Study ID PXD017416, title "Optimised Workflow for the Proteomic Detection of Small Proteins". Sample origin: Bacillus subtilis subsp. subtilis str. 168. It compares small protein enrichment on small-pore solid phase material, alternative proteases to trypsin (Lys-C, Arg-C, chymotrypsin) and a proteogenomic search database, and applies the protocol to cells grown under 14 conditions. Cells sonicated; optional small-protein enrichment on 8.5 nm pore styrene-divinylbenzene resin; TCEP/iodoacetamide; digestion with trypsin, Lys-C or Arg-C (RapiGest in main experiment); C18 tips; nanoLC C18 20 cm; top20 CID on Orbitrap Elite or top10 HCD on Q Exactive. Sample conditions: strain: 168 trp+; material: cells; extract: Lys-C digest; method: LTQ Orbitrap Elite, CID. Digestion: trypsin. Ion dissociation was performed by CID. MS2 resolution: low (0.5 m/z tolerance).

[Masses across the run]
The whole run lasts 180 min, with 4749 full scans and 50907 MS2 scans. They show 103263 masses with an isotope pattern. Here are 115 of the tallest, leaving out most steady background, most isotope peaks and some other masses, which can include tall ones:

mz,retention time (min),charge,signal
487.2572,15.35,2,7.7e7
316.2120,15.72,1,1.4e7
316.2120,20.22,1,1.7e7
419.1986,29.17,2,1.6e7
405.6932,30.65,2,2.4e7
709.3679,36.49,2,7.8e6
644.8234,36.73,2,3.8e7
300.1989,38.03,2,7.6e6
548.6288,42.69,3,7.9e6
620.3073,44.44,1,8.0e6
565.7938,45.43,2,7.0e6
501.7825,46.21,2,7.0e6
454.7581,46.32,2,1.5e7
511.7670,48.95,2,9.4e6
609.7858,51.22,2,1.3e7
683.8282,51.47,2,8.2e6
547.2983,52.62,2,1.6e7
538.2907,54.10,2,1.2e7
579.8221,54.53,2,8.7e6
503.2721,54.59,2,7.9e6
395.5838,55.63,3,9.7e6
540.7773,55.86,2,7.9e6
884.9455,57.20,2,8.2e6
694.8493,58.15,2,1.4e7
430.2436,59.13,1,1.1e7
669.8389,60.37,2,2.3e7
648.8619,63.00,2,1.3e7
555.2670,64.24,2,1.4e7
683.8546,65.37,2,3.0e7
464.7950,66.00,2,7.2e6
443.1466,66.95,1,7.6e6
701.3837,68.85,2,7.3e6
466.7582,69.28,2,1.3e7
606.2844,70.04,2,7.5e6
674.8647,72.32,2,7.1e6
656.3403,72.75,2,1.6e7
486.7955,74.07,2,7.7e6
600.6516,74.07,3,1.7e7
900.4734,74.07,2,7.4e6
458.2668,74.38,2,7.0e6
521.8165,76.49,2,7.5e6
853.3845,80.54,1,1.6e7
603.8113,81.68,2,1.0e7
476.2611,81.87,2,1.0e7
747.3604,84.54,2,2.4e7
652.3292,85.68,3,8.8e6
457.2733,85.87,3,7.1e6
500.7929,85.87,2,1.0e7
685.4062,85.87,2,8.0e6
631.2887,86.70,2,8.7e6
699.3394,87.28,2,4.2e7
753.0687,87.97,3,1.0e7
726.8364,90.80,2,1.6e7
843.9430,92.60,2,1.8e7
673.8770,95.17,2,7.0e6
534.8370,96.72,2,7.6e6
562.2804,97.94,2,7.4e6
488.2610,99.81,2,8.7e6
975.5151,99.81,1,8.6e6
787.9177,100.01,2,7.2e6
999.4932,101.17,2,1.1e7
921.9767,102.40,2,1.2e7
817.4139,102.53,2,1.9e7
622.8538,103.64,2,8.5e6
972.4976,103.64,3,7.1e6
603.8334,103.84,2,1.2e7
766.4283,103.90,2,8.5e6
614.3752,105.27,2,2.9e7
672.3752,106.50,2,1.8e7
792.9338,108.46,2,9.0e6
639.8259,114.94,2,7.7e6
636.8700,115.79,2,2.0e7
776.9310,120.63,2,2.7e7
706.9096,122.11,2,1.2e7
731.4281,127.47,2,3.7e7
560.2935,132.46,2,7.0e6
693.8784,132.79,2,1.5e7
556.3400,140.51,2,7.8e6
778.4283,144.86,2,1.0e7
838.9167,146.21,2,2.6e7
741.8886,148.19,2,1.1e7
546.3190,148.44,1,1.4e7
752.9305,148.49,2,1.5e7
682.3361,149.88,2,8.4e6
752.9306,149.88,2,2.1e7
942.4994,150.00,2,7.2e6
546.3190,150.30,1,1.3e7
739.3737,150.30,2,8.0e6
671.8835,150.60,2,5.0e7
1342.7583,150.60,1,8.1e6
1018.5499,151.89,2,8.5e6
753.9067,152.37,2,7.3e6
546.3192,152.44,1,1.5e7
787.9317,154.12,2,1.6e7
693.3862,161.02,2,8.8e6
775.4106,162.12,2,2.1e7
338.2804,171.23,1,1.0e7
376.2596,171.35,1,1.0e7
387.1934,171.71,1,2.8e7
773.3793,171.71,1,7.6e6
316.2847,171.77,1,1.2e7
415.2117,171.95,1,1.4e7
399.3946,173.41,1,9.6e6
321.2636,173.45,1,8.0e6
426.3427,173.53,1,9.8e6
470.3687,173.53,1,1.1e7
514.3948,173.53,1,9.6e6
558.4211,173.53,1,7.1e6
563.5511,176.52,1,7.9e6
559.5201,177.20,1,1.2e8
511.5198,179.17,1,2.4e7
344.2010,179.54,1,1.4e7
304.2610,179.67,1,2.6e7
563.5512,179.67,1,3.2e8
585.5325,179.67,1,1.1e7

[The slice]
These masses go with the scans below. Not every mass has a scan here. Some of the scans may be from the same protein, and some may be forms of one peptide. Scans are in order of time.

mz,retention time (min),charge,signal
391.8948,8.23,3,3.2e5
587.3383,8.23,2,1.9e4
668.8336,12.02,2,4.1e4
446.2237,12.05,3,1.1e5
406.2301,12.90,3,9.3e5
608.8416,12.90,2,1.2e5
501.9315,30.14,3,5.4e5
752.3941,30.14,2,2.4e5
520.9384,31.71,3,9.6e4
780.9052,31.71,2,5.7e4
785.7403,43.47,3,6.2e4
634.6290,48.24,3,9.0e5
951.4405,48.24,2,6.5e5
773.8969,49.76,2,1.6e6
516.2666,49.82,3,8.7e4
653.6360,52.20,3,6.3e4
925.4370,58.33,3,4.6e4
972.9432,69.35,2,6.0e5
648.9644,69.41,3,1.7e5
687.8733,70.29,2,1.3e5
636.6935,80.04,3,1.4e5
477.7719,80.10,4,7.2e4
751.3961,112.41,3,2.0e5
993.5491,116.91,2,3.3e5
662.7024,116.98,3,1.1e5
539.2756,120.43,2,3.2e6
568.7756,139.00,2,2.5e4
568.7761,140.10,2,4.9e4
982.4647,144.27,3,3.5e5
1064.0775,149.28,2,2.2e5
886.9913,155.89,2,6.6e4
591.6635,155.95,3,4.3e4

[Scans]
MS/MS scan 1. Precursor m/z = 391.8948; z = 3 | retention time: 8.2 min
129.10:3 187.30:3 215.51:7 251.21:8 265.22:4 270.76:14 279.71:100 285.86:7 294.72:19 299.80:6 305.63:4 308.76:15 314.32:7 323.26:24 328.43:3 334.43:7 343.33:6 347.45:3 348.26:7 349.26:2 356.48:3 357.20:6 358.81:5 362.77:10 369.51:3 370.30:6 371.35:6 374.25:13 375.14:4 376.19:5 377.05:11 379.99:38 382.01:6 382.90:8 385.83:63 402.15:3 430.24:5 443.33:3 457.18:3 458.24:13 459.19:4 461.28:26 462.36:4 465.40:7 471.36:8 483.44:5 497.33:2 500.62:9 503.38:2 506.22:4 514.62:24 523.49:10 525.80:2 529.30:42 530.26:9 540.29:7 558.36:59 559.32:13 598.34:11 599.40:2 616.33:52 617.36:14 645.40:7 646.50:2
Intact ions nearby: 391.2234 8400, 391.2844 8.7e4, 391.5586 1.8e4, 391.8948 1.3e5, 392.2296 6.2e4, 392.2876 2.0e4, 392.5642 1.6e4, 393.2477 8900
Assignment: SRTIASPSARK
Confidence: high, 99%
Ion assignments: 374.25 = y3, 461.28 = y4, 558.36 = y5, 279.71 = y5^2+, 645.40 = y6, 323.26 = y6^2+, 458.24 = b4, 529.30 = b5, 616.33 = b6, 308.76 = b6^2+, 514.62 = b10^2+, 129.10 = y1-H2O, 270.76 = y5-H2O^2+, 598.34 = b6-H2O, 385.83 = p-H2O^3+, 375.14 = y3 13C, 459.19 = b4 13C, 462.36 = y4 13C, 530.26 = b5 13C, 559.32 = y5 13C, 599.40 = b6-H2O 13C, 617.36 = b6 13C, 646.50 = y6 13C

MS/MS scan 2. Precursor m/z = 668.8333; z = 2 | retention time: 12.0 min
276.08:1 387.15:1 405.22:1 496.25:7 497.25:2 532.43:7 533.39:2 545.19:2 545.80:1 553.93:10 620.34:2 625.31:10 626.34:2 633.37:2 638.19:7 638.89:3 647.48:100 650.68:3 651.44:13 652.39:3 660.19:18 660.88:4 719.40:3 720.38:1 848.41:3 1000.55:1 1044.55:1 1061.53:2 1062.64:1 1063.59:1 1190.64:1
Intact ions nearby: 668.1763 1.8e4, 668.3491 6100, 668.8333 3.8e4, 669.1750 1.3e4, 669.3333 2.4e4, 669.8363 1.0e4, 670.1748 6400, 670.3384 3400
Assignment: [+43.0058]-TESKESVKEEK
Confidence: fairly high, 90%
Ion assignments: 405.22 = y3, 719.40 = y6, 848.41 = y7, 532.43 = y9^2+, 1061.53 = b9, 720.38 = y6 13C, 1062.64 = b9 13C

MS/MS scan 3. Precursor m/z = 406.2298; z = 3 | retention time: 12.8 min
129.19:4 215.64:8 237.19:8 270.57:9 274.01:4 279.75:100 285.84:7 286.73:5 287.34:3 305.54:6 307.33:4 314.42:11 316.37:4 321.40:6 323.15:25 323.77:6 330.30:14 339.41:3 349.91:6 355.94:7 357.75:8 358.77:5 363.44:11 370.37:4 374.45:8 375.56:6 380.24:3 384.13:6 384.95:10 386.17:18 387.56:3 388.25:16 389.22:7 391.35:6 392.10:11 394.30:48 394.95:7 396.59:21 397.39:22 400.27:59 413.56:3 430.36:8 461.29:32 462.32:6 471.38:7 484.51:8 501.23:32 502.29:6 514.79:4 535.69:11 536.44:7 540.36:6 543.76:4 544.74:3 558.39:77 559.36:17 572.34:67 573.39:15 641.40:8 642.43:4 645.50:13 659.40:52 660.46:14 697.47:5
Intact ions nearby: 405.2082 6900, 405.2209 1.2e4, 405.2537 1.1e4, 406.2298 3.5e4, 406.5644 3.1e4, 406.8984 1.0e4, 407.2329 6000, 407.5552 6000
Relative to scan 1, this peptide measures about 43.01 Da heavier. Recurring here: scan 1's y3, y4, y5, y5^2+, y6 and y6^2+. Shifted by that mass, divided by the ion's charge: scan 1's b4 to 501.23, b5 to 572.34, b6 to 659.40, b6^2+ to 330.30.
Assignment: [+43.0058]-SRTIASPSARK
Confidence: fairly high, 85%
Ion assignments: 374.45 = y3, 461.29 = y4, 558.39 = y5, 279.75 = y5^2+, 645.50 = y6, 323.15 = y6^2+, 388.25 = b3, 501.23 = b4, 572.34 = b5, 659.40 = b6, 330.30 = b6^2+, 129.19 = y1-H2O, 314.42 = y6-H2O^2+, 641.40 = b6-H2O, 400.27 = p-H2O^3+, 462.32 = y4 13C, 502.29 = b4 13C, 559.36 = y5 13C, 573.39 = b5 13C, 642.43 = b6-H2O 13C, 660.46 = b6 13C

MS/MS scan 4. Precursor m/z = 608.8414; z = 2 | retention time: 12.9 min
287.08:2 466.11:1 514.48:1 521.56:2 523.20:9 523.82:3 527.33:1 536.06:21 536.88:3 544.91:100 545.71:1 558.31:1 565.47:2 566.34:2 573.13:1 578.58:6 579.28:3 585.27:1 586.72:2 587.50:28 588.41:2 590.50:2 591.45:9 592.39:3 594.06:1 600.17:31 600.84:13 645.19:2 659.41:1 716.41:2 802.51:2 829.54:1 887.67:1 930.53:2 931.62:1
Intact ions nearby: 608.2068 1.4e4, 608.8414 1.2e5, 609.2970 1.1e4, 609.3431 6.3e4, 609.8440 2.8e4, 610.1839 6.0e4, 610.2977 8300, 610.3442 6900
Assignment: [+43.0058]-SRTIASPSARK
Confidence: medium, 80%
Ion assignments: 930.53 = y9, 287.08 = b2, 536.06 = b10^2+, 600.17 = p-H2O^2+, 931.62 = y9 13C

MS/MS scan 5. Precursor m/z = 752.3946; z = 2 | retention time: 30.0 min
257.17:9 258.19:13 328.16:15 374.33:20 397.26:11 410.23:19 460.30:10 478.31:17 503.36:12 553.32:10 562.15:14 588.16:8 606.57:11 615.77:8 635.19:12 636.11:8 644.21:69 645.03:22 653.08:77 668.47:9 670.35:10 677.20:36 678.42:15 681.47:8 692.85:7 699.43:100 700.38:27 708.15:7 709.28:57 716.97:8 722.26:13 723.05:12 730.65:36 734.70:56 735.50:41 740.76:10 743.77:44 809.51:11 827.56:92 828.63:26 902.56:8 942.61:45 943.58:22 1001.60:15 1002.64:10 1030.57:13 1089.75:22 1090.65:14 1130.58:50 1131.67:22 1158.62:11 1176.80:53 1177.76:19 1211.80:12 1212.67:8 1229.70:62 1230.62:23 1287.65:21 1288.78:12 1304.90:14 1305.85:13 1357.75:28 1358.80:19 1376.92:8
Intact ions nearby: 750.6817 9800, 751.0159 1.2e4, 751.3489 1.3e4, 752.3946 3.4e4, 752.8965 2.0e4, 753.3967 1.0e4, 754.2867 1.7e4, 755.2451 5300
Assignment: AQQSFDKPVEVQK
Confidence: high, 99%
Ion assignments: 374.33 = y3, 503.36 = y4, 699.43 = y6, 827.56 = y7, 942.61 = y8, 1089.75 = y9, 1176.80 = y10, 1304.90 = y11, 653.08 = y11^2+, 716.97 = y12^2+, 328.16 = b3, 902.56 = b8, 1001.60 = b9, 1130.58 = b10, 1229.70 = b11, 1357.75 = b12, 257.17 = y2-H2O, 258.19 = y2-NH3, 681.47 = y6-H2O, 809.51 = y7-H2O, 708.15 = y12-H2O^2+, 397.26 = b4-H2O, 743.77 = p-H2O^2+, 700.38 = y6 13C, 828.63 = y7 13C, 943.58 = y8 13C, 1002.64 = b9 13C, 1090.65 = y9 13C, 1131.67 = b10 13C, 1177.76 = y10 13C, 1230.62 = b11 13C, 1305.85 = y11 13C, 1358.80 = b12 13C

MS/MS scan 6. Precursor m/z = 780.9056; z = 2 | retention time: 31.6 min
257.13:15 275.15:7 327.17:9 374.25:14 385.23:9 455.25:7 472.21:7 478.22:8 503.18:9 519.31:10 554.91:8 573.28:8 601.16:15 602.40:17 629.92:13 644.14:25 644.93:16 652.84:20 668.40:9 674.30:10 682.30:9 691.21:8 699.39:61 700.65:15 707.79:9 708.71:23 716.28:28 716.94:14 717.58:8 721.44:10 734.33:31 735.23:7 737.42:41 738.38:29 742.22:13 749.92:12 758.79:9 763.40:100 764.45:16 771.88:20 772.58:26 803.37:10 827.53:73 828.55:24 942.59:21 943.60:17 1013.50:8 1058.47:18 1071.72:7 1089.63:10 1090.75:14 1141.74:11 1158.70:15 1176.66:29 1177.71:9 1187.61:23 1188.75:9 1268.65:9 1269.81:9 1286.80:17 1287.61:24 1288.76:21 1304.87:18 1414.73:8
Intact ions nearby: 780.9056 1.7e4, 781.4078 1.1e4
Relative to scan 5, the neutral mass is about 57.02 Da heavier. Recurring here: that scan's y6, y7, y8, y9, y10, y11, y11^2+ and y12^2+. Moved by the same mass: that scan's b3 to 385.23, b9 to 1058.47, b10 to 1187.61, b12 to 1414.73.
Assignment: [+57.0215]-AQQSFDKPVEVQK
Confidence: fairly high, 90%
Ion assignments: 275.15 = y2, 374.25 = y3, 503.18 = y4, 602.40 = y5, 699.39 = y6, 827.53 = y7, 942.59 = y8, 1089.63 = y9, 1176.66 = y10, 1304.87 = y11, 652.84 = y11^2+, 716.94 = y12^2+, 257.13 = b2, 385.23 = b3, 472.21 = b4, 734.33 = b6, 1058.47 = b9, 1187.61 = b10, 1414.73 = b12, 1071.72 = y9-H2O, 455.25 = b4-NH3, 716.28 = b6-H2O, 1268.65 = b11-H2O, 1286.80 = b11 or y11-H2O, 771.88 = p-H2O^2+, 735.23 = b6 13C, 828.55 = y7 13C, 1177.71 = y10 13C, 1188.75 = b10 13C, 1269.81 = b11-H2O 13C

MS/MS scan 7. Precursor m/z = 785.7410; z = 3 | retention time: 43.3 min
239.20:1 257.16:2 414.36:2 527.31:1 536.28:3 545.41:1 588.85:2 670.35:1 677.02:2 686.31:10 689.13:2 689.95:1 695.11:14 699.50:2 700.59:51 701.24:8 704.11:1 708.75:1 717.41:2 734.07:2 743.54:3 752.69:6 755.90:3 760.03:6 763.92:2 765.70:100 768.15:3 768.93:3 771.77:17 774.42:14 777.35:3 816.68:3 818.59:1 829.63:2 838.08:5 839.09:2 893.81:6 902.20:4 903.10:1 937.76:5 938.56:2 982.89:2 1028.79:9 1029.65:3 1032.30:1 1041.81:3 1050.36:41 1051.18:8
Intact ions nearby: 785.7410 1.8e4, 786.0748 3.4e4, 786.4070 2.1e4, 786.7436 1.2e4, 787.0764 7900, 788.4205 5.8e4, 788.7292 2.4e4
Assignment: QQPQAQK[+43.0058]AQQSFDKPVEVQK
Confidence: fairly high, 85%
Ion assignments: 699.50 = y6, 414.36 = y7^2+, 752.69 = y13^2+, 838.08 = y14^2+, 902.20 = y15^2+, 937.76 = y16^2+, 1050.36 = y18^2+, 700.59 = y18^3+, 536.28 = b5-NH3, 755.90 = b13-H2O^2+

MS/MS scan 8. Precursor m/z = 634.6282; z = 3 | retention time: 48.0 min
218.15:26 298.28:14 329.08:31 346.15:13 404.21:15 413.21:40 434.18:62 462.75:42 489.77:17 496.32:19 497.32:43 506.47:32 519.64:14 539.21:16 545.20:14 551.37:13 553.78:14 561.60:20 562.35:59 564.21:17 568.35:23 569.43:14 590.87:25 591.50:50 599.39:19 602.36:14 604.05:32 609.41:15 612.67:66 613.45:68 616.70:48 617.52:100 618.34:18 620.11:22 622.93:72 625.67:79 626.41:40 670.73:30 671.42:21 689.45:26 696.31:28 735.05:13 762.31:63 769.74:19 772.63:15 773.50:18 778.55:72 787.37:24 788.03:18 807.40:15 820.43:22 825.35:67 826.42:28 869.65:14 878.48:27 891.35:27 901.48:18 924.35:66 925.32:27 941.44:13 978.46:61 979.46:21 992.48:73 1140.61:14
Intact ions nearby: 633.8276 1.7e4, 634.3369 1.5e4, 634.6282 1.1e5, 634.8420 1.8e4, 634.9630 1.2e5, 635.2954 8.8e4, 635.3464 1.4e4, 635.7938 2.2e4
Assignment: QAEPAAQEVSEEAQSEAK
Confidence: high, 99%
Ion assignments: 218.15 = y2, 434.18 = y4, 562.35 = y5, 762.31 = y7, 891.35 = y8, 978.46 = y9, 489.77 = y9^2+, 539.21 = y10^2+, 604.05 = y11^2+, 787.37 = y15^2+, 329.08 = b3, 568.35 = b6, 696.31 = b7, 825.35 = b8, 924.35 = b9, 462.75 = b9^2+, 506.47 = b10^2+, 1140.61 = b11, 670.73 = b13^2+, 735.05 = b14^2+, 778.55 = b15^2+, 545.20 = y5-NH3, 807.40 = b8-H2O, 626.41 = b12-H2O^2+, 497.32 = b10-H2O^2+ or b5, 878.48 = b17^2+ or y17-H2O^2+, 826.42 = b8 13C, 925.32 = b9 13C, 979.46 = y9 13C

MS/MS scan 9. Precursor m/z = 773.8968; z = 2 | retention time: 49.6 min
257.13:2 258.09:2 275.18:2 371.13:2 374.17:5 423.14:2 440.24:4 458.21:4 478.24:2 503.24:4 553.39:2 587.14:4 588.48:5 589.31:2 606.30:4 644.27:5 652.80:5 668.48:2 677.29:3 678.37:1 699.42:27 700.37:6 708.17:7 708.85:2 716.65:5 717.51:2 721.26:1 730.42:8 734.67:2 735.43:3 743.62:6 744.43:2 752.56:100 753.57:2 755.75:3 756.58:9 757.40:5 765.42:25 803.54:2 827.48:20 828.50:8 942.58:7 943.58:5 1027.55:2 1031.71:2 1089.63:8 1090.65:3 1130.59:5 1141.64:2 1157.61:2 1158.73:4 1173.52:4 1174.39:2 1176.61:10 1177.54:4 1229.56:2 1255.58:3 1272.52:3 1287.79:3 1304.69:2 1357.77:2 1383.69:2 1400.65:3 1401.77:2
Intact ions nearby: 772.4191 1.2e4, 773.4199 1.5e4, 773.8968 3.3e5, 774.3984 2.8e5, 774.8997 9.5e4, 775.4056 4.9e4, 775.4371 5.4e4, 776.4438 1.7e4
Relative to scan 6, this peptide measures about 14.02 Da lighter. Shared peaks include that scan's y3, y4, y6, y7, y8, y9, y10 and y11^2+. Moved by the same mass: scan 6's b3 to 371.13, b4 to 458.21, b10 to 1173.52, b12 to 1400.65.
Assignment: [+43.0058]-AQQSFDKPVEVQK
Confidence: fairly high, 90%
Ion assignments: 275.18 = y2, 374.17 = y3, 503.24 = y4, 699.42 = y6, 827.48 = y7, 942.58 = y8, 1089.63 = y9, 1176.61 = y10, 652.80 = y11^2+, 371.13 = b3, 458.21 = b4, 1173.52 = b10, 1272.52 = b11, 1400.65 = b12, 257.13 = y2-H2O, 258.09 = y2-NH3, 1158.73 = y10-H2O, 440.24 = b4-H2O, 1255.58 = b11-NH3, 1383.69 = b12-NH3, 700.37 = y6 13C, 828.50 = y7 13C, 943.58 = y8 13C, 1090.65 = y9 13C, 1174.39 = b10 13C, 1177.54 = y10 13C, 1401.77 = b12 13C

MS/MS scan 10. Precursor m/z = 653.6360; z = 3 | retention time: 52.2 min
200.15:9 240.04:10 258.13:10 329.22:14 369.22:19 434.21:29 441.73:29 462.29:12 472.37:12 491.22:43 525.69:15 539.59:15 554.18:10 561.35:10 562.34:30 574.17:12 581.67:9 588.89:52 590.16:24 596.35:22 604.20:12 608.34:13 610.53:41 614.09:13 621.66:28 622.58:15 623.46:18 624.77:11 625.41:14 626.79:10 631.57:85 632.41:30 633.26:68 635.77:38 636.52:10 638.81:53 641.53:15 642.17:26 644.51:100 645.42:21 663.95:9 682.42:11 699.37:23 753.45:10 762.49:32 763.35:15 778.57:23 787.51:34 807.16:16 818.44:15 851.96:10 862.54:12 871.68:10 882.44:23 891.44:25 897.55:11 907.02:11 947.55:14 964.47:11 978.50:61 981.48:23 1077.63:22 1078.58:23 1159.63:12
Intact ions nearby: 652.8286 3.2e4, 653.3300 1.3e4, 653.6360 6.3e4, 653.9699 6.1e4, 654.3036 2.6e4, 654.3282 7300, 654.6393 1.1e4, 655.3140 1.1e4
Against scan 8, this peptide measures about 57.02 Da heavier. Recurring here: that scan's y4, y5, y7, y8, y9, y10^2+ and y15^2+. Shifted by that mass, divided by the ion's charge: scan 8's b6 to 625.41, b7 to 753.45, b8 to 882.44, b9 to 981.48, b9^2+ to 491.22.
Assignment: [+57.0215]-QAEPAAQEVSEEAQSEAK
Confidence: low, 50%
Ion assignments: 434.21 = y4, 562.34 = y5, 633.26 = y6, 762.49 = y7, 891.44 = y8, 978.50 = y9, 1077.63 = y10, 539.59 = y10^2+, 787.51 = y15^2+, 851.96 = y16^2+, 625.41 = b6, 753.45 = b7, 882.44 = b8, 981.48 = b9, 491.22 = b9^2+, 663.95 = b12^2+, 699.37 = b13^2+, 807.16 = b15^2+, 871.68 = b16^2+, 907.02 = b17^2+, 200.15 = y2-H2O, 329.22 = y3-H2O, 369.22 = b3-NH3, 608.34 = b6-NH3, 862.54 = b16-H2O^2+

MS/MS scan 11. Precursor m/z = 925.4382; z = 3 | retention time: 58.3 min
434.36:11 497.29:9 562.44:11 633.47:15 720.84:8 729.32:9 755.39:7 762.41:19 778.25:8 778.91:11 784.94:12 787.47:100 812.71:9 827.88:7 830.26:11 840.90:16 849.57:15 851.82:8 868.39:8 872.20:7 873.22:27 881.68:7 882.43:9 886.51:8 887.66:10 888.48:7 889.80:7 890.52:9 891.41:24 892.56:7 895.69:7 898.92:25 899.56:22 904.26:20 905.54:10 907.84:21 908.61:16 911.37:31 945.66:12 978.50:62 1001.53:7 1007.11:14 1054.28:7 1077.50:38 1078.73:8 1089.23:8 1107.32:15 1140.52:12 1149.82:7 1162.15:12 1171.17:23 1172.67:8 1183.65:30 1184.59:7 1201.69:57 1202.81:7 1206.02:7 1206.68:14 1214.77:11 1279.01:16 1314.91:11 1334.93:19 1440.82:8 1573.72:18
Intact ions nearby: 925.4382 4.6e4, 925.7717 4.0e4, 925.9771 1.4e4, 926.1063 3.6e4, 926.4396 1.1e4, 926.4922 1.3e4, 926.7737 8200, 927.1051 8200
Compared with scan 8, this peptide measures about 872.43 Da heavier. Recurring here: scan 8's y4, y5, y7, y8, y9 and y15^2+. Moved by the same mass, divided by the ion's charge: scan 8's b3 to 1201.69 (b10 here), b6 to 1440.82 (b13 here), b9^2+ to 898.92 (b16^2+ here), b13^2+ to 1107.32 (b20^2+ here), b14^2+ to 1171.17 (b21^2+ here).
Assignment: ESVKEEK[+43.0058]QAEPAAQEVSEEAQSEAK
Confidence: medium, 75%
Alternative assignments: ESVK[+43.0058]EEKQAEPAAQEVSEEAQSEAK (very low, 15%)
Ion assignments (best match): 434.36 = y4, 562.44 = y5, 633.47 = y6, 762.41 = y7, 891.41 = y8, 978.50 = y9, 1077.50 = y10, 1206.68 = y11, 1573.72 = y15, 787.47 = y15^2+, 851.82 = y16^2+, 887.66 = y17^2+, 1001.53 = b8, 1201.69 = b10, 1440.82 = b13, 720.84 = b13^2+, 784.94 = b14^2+, 849.57 = b15^2+, 898.92 = b16^2+, 1007.11 = b18^2+, 1107.32 = b20^2+, 1171.17 = b21^2+, 1214.77 = b22^2+, 1279.01 = b23^2+, 1183.65 = b10-H2O, 1162.15 = b21-H2O^2+, 892.56 = y8 13C, 1202.81 = b10 13C

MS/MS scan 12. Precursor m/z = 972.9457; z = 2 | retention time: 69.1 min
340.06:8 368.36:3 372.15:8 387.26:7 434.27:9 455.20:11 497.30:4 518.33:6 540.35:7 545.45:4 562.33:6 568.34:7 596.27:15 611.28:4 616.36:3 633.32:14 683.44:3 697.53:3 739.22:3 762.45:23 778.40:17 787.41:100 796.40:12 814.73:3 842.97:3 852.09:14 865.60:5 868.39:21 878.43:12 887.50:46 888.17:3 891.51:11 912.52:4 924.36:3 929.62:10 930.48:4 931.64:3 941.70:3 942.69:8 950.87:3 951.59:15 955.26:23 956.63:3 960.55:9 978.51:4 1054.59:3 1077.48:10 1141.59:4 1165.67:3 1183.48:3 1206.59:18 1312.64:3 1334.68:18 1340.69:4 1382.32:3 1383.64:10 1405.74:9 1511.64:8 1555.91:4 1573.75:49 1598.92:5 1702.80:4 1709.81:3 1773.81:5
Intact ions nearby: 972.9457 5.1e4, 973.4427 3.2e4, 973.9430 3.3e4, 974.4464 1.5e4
Against scan 8, the neutral mass is about 43.01 Da heavier. Recurring here: that scan's y4, y5, y7, y8, y9 and y15^2+. Shifted by that mass: that scan's b3 to 372.15, b6 to 611.28, b8 to 868.39, b11 to 1183.48.
Assignment: [+43.0058]-QAEPAAQEVSEEAQSEAK
Confidence: fairly high, 90%
Ion assignments: 434.27 = y4, 562.33 = y5, 633.32 = y6, 762.45 = y7, 891.51 = y8, 978.51 = y9, 1077.48 = y10, 1206.59 = y11, 1334.68 = y12, 1405.74 = y13, 1573.75 = y15, 787.41 = y15^2+, 1702.80 = y16, 852.09 = y16^2+, 1773.81 = y17, 887.50 = y17^2+, 372.15 = b3, 540.35 = b5, 611.28 = b6, 868.39 = b8, 1054.59 = b10, 1183.48 = b11, 1312.64 = b12, 1383.64 = b13, 1511.64 = b14, 1598.92 = b15, 616.36 = y6-NH3, 960.55 = y9-H2O, 778.40 = y15-H2O^2+, 842.97 = y16-H2O^2+, 878.43 = y17-H2O^2+, 1165.67 = b11-H2O, 1709.81 = b16-H2O

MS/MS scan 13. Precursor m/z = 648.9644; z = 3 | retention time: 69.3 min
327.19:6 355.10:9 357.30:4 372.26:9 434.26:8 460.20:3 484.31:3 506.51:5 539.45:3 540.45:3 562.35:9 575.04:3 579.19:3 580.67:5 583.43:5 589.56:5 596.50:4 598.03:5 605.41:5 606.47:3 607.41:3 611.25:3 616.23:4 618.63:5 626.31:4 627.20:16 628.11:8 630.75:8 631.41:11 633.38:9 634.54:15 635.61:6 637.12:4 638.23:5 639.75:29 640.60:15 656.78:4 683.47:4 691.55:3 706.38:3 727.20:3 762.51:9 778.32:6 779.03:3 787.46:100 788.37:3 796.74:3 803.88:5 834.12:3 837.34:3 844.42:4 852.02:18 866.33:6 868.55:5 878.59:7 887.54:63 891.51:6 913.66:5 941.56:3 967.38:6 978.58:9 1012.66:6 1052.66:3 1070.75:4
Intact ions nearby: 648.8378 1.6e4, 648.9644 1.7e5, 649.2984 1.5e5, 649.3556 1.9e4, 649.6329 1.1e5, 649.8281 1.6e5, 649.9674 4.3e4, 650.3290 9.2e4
Same neutral mass as scan 12, in a different charge state and at about the same time. The peaks in common include that scan's y5, y6, y7, y8, y9, y15^2+, y16^2+ and y17^2+.
Assignment: [+43.0058]-QAEPAAQEVSEEAQSEAK
Confidence: medium, 80%
Ion assignments: 434.26 = y4, 562.35 = y5, 633.38 = y6, 762.51 = y7, 891.51 = y8, 978.58 = y9, 539.45 = y10^2+, 787.46 = y15^2+, 852.02 = y16^2+, 887.54 = y17^2+, 372.26 = b3, 868.55 = b8, 484.31 = b9^2+, 355.10 = b3-NH3

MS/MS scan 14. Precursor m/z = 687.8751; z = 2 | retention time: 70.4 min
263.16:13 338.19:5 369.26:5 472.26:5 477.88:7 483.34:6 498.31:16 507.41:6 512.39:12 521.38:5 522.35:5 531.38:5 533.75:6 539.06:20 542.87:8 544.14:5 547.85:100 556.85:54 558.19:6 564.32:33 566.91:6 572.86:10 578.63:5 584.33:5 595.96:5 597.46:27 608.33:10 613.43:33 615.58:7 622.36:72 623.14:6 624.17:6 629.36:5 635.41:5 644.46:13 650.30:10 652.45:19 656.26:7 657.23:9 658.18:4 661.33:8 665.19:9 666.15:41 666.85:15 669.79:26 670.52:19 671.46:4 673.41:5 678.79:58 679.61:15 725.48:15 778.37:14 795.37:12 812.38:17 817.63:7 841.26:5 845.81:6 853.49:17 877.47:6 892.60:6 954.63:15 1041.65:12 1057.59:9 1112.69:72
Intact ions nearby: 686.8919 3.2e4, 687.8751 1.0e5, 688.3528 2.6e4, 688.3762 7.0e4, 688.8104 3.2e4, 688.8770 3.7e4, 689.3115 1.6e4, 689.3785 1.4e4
Assignment: RLVEVQQTSAML
Confidence: high, 99%
Ion assignments: 263.16 = y2, 522.35 = y5, 650.30 = y6, 778.37 = y7, 877.47 = y8, 369.26 = b3, 498.31 = b4, 597.46 = b5, 725.48 = b6, 853.49 = b7, 954.63 = b8, 1041.65 = b9, 1112.69 = b10, 556.85 = b10^2+, 622.36 = b11^2+, 678.79 = p-H2O^2+

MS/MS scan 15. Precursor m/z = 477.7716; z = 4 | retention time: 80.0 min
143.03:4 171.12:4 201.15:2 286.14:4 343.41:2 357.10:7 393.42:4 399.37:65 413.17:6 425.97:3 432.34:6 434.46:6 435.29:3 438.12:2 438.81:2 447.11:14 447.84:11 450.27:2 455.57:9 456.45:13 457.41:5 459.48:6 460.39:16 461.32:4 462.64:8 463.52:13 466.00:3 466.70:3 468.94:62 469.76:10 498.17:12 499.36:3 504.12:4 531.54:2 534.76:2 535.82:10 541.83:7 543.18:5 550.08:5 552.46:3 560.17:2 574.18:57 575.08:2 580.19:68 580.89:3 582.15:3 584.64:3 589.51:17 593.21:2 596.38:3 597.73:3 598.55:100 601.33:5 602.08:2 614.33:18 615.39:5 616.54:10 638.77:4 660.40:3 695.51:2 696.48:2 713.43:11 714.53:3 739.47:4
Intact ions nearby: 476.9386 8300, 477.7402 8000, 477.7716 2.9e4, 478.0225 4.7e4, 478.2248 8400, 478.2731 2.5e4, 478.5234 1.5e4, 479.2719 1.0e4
Assignment: GIDLSQVPTGDPLGRVRK
Confidence: high, 99%
Ion assignments: 598.55 = y11^2+, 580.19 = y16^3+, 171.12 = b2, 614.33 = b6, 713.43 = b7, 456.45 = b9^2+, 589.51 = y11-H2O^2+, 399.37 = b4 or y11^3+, 714.53 = b7 13C

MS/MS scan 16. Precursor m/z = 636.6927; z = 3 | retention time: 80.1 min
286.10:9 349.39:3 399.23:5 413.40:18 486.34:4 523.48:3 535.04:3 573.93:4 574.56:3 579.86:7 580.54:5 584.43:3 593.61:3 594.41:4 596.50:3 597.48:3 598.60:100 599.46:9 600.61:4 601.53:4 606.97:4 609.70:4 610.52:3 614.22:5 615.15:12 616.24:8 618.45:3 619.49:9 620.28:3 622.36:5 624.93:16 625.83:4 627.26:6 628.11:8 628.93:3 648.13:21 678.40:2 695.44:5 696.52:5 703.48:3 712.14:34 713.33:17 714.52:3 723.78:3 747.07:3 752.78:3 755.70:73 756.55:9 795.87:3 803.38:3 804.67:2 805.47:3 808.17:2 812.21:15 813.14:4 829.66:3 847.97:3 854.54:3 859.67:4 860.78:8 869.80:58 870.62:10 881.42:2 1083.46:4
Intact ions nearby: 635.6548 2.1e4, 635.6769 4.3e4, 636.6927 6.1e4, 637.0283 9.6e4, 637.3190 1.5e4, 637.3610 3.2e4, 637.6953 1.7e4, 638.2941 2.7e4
Assignment: GIDLSQVPTGDPLGRVRK
Confidence: high, 99%
Ion assignments: 413.40 = y7^2+, 598.60 = y11^2+, 648.13 = y12^2+, 712.14 = y13^2+, 755.70 = y14^2+, 812.21 = y15^2+, 869.80 = y16^2+, 286.10 = b3, 399.23 = b4, 486.34 = b5, 614.22 = b6, 1083.46 = b11, 881.42 = b17^2+

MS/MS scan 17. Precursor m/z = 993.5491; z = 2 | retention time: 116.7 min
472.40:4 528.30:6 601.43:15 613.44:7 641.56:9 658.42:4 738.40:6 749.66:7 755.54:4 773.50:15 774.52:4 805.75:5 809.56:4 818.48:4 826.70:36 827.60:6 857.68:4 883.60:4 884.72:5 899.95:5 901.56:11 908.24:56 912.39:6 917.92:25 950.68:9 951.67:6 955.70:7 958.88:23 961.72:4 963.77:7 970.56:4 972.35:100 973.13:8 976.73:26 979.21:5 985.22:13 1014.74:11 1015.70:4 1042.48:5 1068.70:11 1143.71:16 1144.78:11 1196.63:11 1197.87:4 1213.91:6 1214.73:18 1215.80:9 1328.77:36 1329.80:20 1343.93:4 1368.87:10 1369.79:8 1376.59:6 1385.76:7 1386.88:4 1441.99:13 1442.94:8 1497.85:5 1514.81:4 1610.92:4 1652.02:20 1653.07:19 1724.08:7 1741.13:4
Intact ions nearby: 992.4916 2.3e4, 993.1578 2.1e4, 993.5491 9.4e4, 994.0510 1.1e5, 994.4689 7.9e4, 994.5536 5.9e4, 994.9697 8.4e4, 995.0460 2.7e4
Assignment: [+43.0058]-KYPLLNAEIQGDELIVK
Confidence: fairly high, 85%
Ion assignments: 472.40 = y4, 601.43 = y5, 773.50 = y7, 901.56 = y8, 1014.74 = y9, 1143.71 = y10, 1214.73 = y11, 1328.77 = y12, 1441.99 = y13, 1652.02 = y15, 826.70 = y15^2+, 908.24 = y16^2+, 658.42 = b5, 1385.76 = b12, 1514.81 = b13, 883.60 = y8-H2O, 528.30 = b4-NH3, 641.56 = b5-NH3, 1068.70 = b9-NH3, 1368.87 = b12-NH3, 1497.85 = b13-NH3, 1610.92 = b14-NH3, 1724.08 = b15-NH3, 1196.63 = b10-NH3 or y11-H2O, 774.52 = y7 13C, 1015.70 = y9 13C, 1144.78 = y10 13C, 1215.80 = y11 13C, 1329.80 = y12 13C, 1369.79 = b12-NH3 13C, 1386.88 = b12 13C, 1442.94 = y13 13C, 1653.07 = y15 13C

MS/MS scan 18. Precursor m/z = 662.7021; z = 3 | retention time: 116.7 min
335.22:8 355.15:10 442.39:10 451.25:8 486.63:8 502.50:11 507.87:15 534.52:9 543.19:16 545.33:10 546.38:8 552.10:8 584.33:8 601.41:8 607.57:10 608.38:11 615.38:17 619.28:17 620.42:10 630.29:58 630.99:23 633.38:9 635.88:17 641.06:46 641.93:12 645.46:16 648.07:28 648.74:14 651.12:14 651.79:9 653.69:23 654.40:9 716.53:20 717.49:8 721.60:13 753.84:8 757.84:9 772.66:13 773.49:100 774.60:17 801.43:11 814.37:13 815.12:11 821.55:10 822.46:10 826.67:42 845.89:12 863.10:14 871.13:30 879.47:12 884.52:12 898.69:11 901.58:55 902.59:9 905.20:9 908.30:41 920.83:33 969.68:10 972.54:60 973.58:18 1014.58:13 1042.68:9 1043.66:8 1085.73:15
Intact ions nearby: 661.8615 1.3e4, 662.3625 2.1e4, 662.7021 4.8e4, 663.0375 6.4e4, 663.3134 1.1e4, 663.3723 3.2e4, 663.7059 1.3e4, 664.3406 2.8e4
Same neutral mass as scan 17, in a different charge state and at about the same time. The peaks in common include that scan's y5, y7, y8, y9, y15^2+ and y16^2+.
Assignment: [+43.0058]-KYPLLNAEIQGDELIVK
Confidence: low, 55%
Alternative assignments: K[+43.0058]YPLLNAEIQGDELIVK (very low, 25%)
Ion assignments (best match): 601.41 = y5, 716.53 = y6, 773.49 = y7, 901.58 = y8, 451.25 = y8^2+, 1014.58 = y9, 507.87 = y9^2+, 721.60 = y13^2+, 826.67 = y15^2+, 908.30 = y16^2+, 335.22 = b2, 545.33 = b4, 972.54 = b8, 1085.73 = b9, 607.57 = b10^2+, 635.88 = b11^2+, 871.13 = b15^2+, 920.83 = b16^2+, 584.33 = y5-NH3, 534.52 = b9-H2O^2+, 717.49 = y6 13C, 774.60 = y7 13C, 902.59 = y8 13C, 973.58 = b8 13C

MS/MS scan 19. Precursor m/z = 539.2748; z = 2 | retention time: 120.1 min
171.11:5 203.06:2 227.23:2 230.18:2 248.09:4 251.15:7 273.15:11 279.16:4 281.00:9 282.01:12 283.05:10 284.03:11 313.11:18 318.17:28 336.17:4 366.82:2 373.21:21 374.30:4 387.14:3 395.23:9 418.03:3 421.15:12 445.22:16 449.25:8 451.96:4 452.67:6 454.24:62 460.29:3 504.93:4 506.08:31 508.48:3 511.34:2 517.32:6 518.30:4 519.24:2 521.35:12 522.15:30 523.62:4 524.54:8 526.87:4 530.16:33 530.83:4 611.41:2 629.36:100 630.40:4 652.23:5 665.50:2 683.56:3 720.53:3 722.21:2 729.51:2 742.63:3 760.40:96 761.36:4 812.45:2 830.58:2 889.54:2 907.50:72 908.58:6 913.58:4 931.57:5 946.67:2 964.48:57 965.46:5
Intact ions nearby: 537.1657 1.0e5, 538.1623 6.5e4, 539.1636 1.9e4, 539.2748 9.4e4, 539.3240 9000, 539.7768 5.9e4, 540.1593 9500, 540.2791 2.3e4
Assignment: LGFMSFFTK
Confidence: high, 99%
Ion assignments: 248.09 = y2, 395.23 = y3, 629.36 = y5, 760.40 = y6, 907.50 = y7, 454.24 = y7^2+, 964.48 = y8, 171.11 = b2, 318.17 = b3, 449.25 = b4, 931.57 = b8, 230.18 = y2-H2O, 611.41 = y5-H2O, 889.54 = y7-H2O, 445.22 = y7-H2O^2+, 812.45 = b7-H2O, 913.58 = b8-H2O, 530.16 = p-H2O^2+, 630.40 = y5 13C, 761.36 = y6 13C, 908.58 = y7 13C, 965.46 = y8 13C

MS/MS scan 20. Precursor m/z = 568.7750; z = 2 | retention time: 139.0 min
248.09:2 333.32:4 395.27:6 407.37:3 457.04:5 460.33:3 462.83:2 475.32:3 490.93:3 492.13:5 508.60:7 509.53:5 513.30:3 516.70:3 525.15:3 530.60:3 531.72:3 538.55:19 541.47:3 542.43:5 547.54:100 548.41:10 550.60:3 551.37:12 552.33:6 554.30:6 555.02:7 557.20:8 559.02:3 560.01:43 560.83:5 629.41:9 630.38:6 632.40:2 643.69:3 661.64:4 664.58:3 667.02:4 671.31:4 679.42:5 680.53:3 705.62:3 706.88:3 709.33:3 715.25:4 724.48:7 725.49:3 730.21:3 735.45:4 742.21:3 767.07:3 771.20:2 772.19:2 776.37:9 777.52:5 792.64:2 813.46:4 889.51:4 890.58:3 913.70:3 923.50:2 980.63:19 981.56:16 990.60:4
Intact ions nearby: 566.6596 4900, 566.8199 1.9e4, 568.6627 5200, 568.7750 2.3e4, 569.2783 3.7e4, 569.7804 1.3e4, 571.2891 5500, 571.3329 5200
Against scan 19, this peptide measures about 59.00 Da heavier. The peaks in common include scan 19's y3 and y5. Shifted by that mass: that scan's b8 to 990.60.
Assignment: [+43.0058]-LGFM[+15.9949]SFFTK
Confidence: fairly high, 85%
Ion assignments: 395.27 = y3, 542.43 = y4, 629.41 = y5, 776.37 = y6, 923.50 = y7, 980.63 = y8, 889.51 = b7, 990.60 = b8, 724.48 = b6-H2O, 333.32 = a3, 560.01 = p-H2O^2+, 725.49 = b6-H2O 13C, 777.52 = y6 13C

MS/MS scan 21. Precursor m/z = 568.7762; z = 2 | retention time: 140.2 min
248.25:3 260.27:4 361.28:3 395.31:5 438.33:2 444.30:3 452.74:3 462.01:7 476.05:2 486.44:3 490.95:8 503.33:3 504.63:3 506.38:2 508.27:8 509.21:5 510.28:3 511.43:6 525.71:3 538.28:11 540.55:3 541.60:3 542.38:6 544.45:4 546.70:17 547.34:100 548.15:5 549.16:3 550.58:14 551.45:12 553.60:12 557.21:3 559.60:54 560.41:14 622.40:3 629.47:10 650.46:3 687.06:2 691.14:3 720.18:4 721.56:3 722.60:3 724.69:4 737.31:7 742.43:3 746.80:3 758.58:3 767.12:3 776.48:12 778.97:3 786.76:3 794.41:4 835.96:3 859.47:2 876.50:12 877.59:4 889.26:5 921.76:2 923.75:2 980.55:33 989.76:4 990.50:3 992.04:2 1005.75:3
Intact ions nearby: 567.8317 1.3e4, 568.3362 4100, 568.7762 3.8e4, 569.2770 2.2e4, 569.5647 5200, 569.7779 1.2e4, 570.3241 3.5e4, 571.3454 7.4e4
The same precursor as scan 20. Recurring here: that scan's b8, y3, y4, y5, y6 and y8.
Assignment: [+43.0058]-LGFM[+15.9949]SFFTK
Confidence: fairly high, 85%
Ion assignments: 248.25 = y2, 395.31 = y3, 542.38 = y4, 629.47 = y5, 776.48 = y6, 980.55 = y8, 490.95 = y8^2+, 361.28 = b3, 508.27 = b4, 742.43 = b6, 990.50 = b8, 559.60 = p-H2O^2+

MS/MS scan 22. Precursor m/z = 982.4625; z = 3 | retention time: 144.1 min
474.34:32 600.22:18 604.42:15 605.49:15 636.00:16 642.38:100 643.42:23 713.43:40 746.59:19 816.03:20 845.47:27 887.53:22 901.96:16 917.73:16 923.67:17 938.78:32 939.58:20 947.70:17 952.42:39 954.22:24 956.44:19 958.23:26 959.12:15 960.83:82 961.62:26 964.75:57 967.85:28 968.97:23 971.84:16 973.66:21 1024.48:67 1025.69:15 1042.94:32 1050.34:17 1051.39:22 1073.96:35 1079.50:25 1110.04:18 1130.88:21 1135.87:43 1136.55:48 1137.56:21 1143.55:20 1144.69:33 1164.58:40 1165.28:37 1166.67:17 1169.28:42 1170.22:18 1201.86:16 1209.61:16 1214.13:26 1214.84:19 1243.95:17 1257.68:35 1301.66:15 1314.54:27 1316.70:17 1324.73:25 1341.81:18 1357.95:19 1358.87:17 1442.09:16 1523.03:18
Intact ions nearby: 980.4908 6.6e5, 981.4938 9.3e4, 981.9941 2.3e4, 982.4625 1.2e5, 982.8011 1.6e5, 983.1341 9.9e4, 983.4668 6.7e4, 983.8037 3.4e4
Assignment: [+43.0058]-DSGDTVQVGEIIGTISEGAGESSAPAPTEK
Confidence: fairly high, 85%
Ion assignments: 474.34 = y4, 642.38 = y6, 713.43 = y7, 887.53 = y9, 1144.69 = y12, 958.23 = y20^2+, 1051.39 = y22^2+, 1164.58 = y24^2+, 1214.13 = y25^2+, 845.47 = b8, 1257.68 = b12, 1073.96 = b22^2+, 600.22 = b6-H2O, 643.42 = y6 13C

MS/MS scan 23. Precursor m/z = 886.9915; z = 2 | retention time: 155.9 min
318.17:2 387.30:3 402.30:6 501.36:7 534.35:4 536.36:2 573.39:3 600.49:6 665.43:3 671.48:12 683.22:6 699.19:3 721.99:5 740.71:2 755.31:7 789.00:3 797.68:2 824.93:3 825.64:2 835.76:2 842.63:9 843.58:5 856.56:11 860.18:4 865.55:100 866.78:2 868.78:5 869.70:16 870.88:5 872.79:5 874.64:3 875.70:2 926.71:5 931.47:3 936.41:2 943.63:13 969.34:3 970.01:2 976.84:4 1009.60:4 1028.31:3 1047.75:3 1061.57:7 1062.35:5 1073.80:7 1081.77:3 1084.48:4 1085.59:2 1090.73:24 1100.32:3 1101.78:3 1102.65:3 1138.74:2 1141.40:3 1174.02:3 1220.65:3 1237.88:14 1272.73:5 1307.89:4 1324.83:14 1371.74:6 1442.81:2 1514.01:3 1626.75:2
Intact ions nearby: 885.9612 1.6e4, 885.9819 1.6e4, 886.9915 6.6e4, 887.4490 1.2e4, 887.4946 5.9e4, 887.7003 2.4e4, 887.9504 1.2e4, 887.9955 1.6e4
Relative to scan 19, this peptide measures about 695.43 Da heavier. Shared peaks include that scan's b3 and b8. Moved by the same mass: that scan's y2 to 943.63 (y9 here), y3 to 1090.73 (y10 here), y5 to 1324.83 (y12 here).
Assignment: LGFMSFFTK[+43.0058]AVVAALK
Confidence: fairly high, 90%
Ion assignments: 402.30 = y4, 501.36 = y5, 600.49 = y6, 671.48 = y7, 842.63 = y8, 943.63 = y9, 1090.73 = y10, 1237.88 = y11, 1324.83 = y12, 318.17 = b3, 536.36 = b5, 931.47 = b8, 1102.65 = b9, 1272.73 = b11, 1371.74 = b12, 1442.81 = b13, 825.64 = y8-NH3, 926.71 = y9-NH3, 1307.89 = y12-NH3, 665.43 = b6-H2O, 1084.48 = b9-H2O, 843.58 = y8 13C

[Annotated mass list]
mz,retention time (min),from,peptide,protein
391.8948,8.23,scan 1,SRTIASPSARK,odhB
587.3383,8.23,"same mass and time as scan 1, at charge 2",SRTIASPSARK,odhB
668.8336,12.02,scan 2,[+43.0058]-TESKESVKEEK,odhB
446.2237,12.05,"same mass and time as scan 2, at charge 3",[+43.0058]-TESKESVKEEK,odhB
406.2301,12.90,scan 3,[+43.0058]-SRTIASPSARK,odhB
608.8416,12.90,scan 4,[+43.0058]-SRTIASPSARK (uncertain),"odhB, if the peptide is right"
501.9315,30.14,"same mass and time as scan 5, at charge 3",AQQSFDKPVEVQK,odhB
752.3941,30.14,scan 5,AQQSFDKPVEVQK,odhB
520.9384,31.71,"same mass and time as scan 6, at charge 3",[+57.0215]-AQQSFDKPVEVQK,odhB
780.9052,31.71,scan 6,[+57.0215]-AQQSFDKPVEVQK,odhB
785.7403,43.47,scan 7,QQPQAQK[+43.0058]AQQSFDKPVEVQK,odhB
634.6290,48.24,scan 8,QAEPAAQEVSEEAQSEAK,odhB
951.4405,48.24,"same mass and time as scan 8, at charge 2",QAEPAAQEVSEEAQSEAK,odhB
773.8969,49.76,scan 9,[+43.0058]-AQQSFDKPVEVQK,odhB
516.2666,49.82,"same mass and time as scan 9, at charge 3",[+43.0058]-AQQSFDKPVEVQK,odhB
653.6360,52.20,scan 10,[+57.0215]-QAEPAAQEVSEEAQSEAK (uncertain),"odhB, if the peptide is right"
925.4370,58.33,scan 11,ESVKEEK[+43.0058]QAEPAAQEVSEEAQSEAK (site uncertain),odhB
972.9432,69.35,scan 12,[+43.0058]-QAEPAAQEVSEEAQSEAK,odhB
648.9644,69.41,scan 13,[+43.0058]-QAEPAAQEVSEEAQSEAK (uncertain),"odhB, if the peptide is right"
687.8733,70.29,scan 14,RLVEVQQTSAML,odhB
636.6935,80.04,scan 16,GIDLSQVPTGDPLGRVRK,odhB
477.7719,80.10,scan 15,GIDLSQVPTGDPLGRVRK,odhB
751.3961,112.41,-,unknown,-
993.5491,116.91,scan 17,[+43.0058]-KYPLLNAEIQGDELIVK,odhB
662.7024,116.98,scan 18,[+43.0058]-KYPLLNAEIQGDELIVK (uncertain),"odhB, if the peptide is right"
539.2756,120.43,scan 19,LGFMSFFTK,odhB
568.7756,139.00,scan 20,[+43.0058]-LGFM[+15.9949]SFFTK,odhB
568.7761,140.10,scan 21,[+43.0058]-LGFM[+15.9949]SFFTK,odhB
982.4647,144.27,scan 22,[+43.0058]-DSGDTVQVGEIIGTISEGAGESSAPAPTEK,odhB
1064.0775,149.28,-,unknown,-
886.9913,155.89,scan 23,LGFMSFFTK[+43.0058]AVVAALK,odhB
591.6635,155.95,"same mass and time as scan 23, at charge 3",LGFMSFFTK[+43.0058]AVVAALK,odhB

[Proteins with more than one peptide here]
- Scans 1, 2, 3, 5, 6, 7, 8, 9, 11, 12, 14, 15, 16, 17, 19, 20, 21, 22 and 23: 12 peptides of Dihydrolipoyllysine-residue succinyltransferase component of 2-oxoglutarate dehydrogenase complex (odhB, P16263). These scans cover residues 61-130, 136-153, 172-191, 202-213 and 243-275 of its 417 residues. Scans 4, 10, 13 and 18 may belong here too.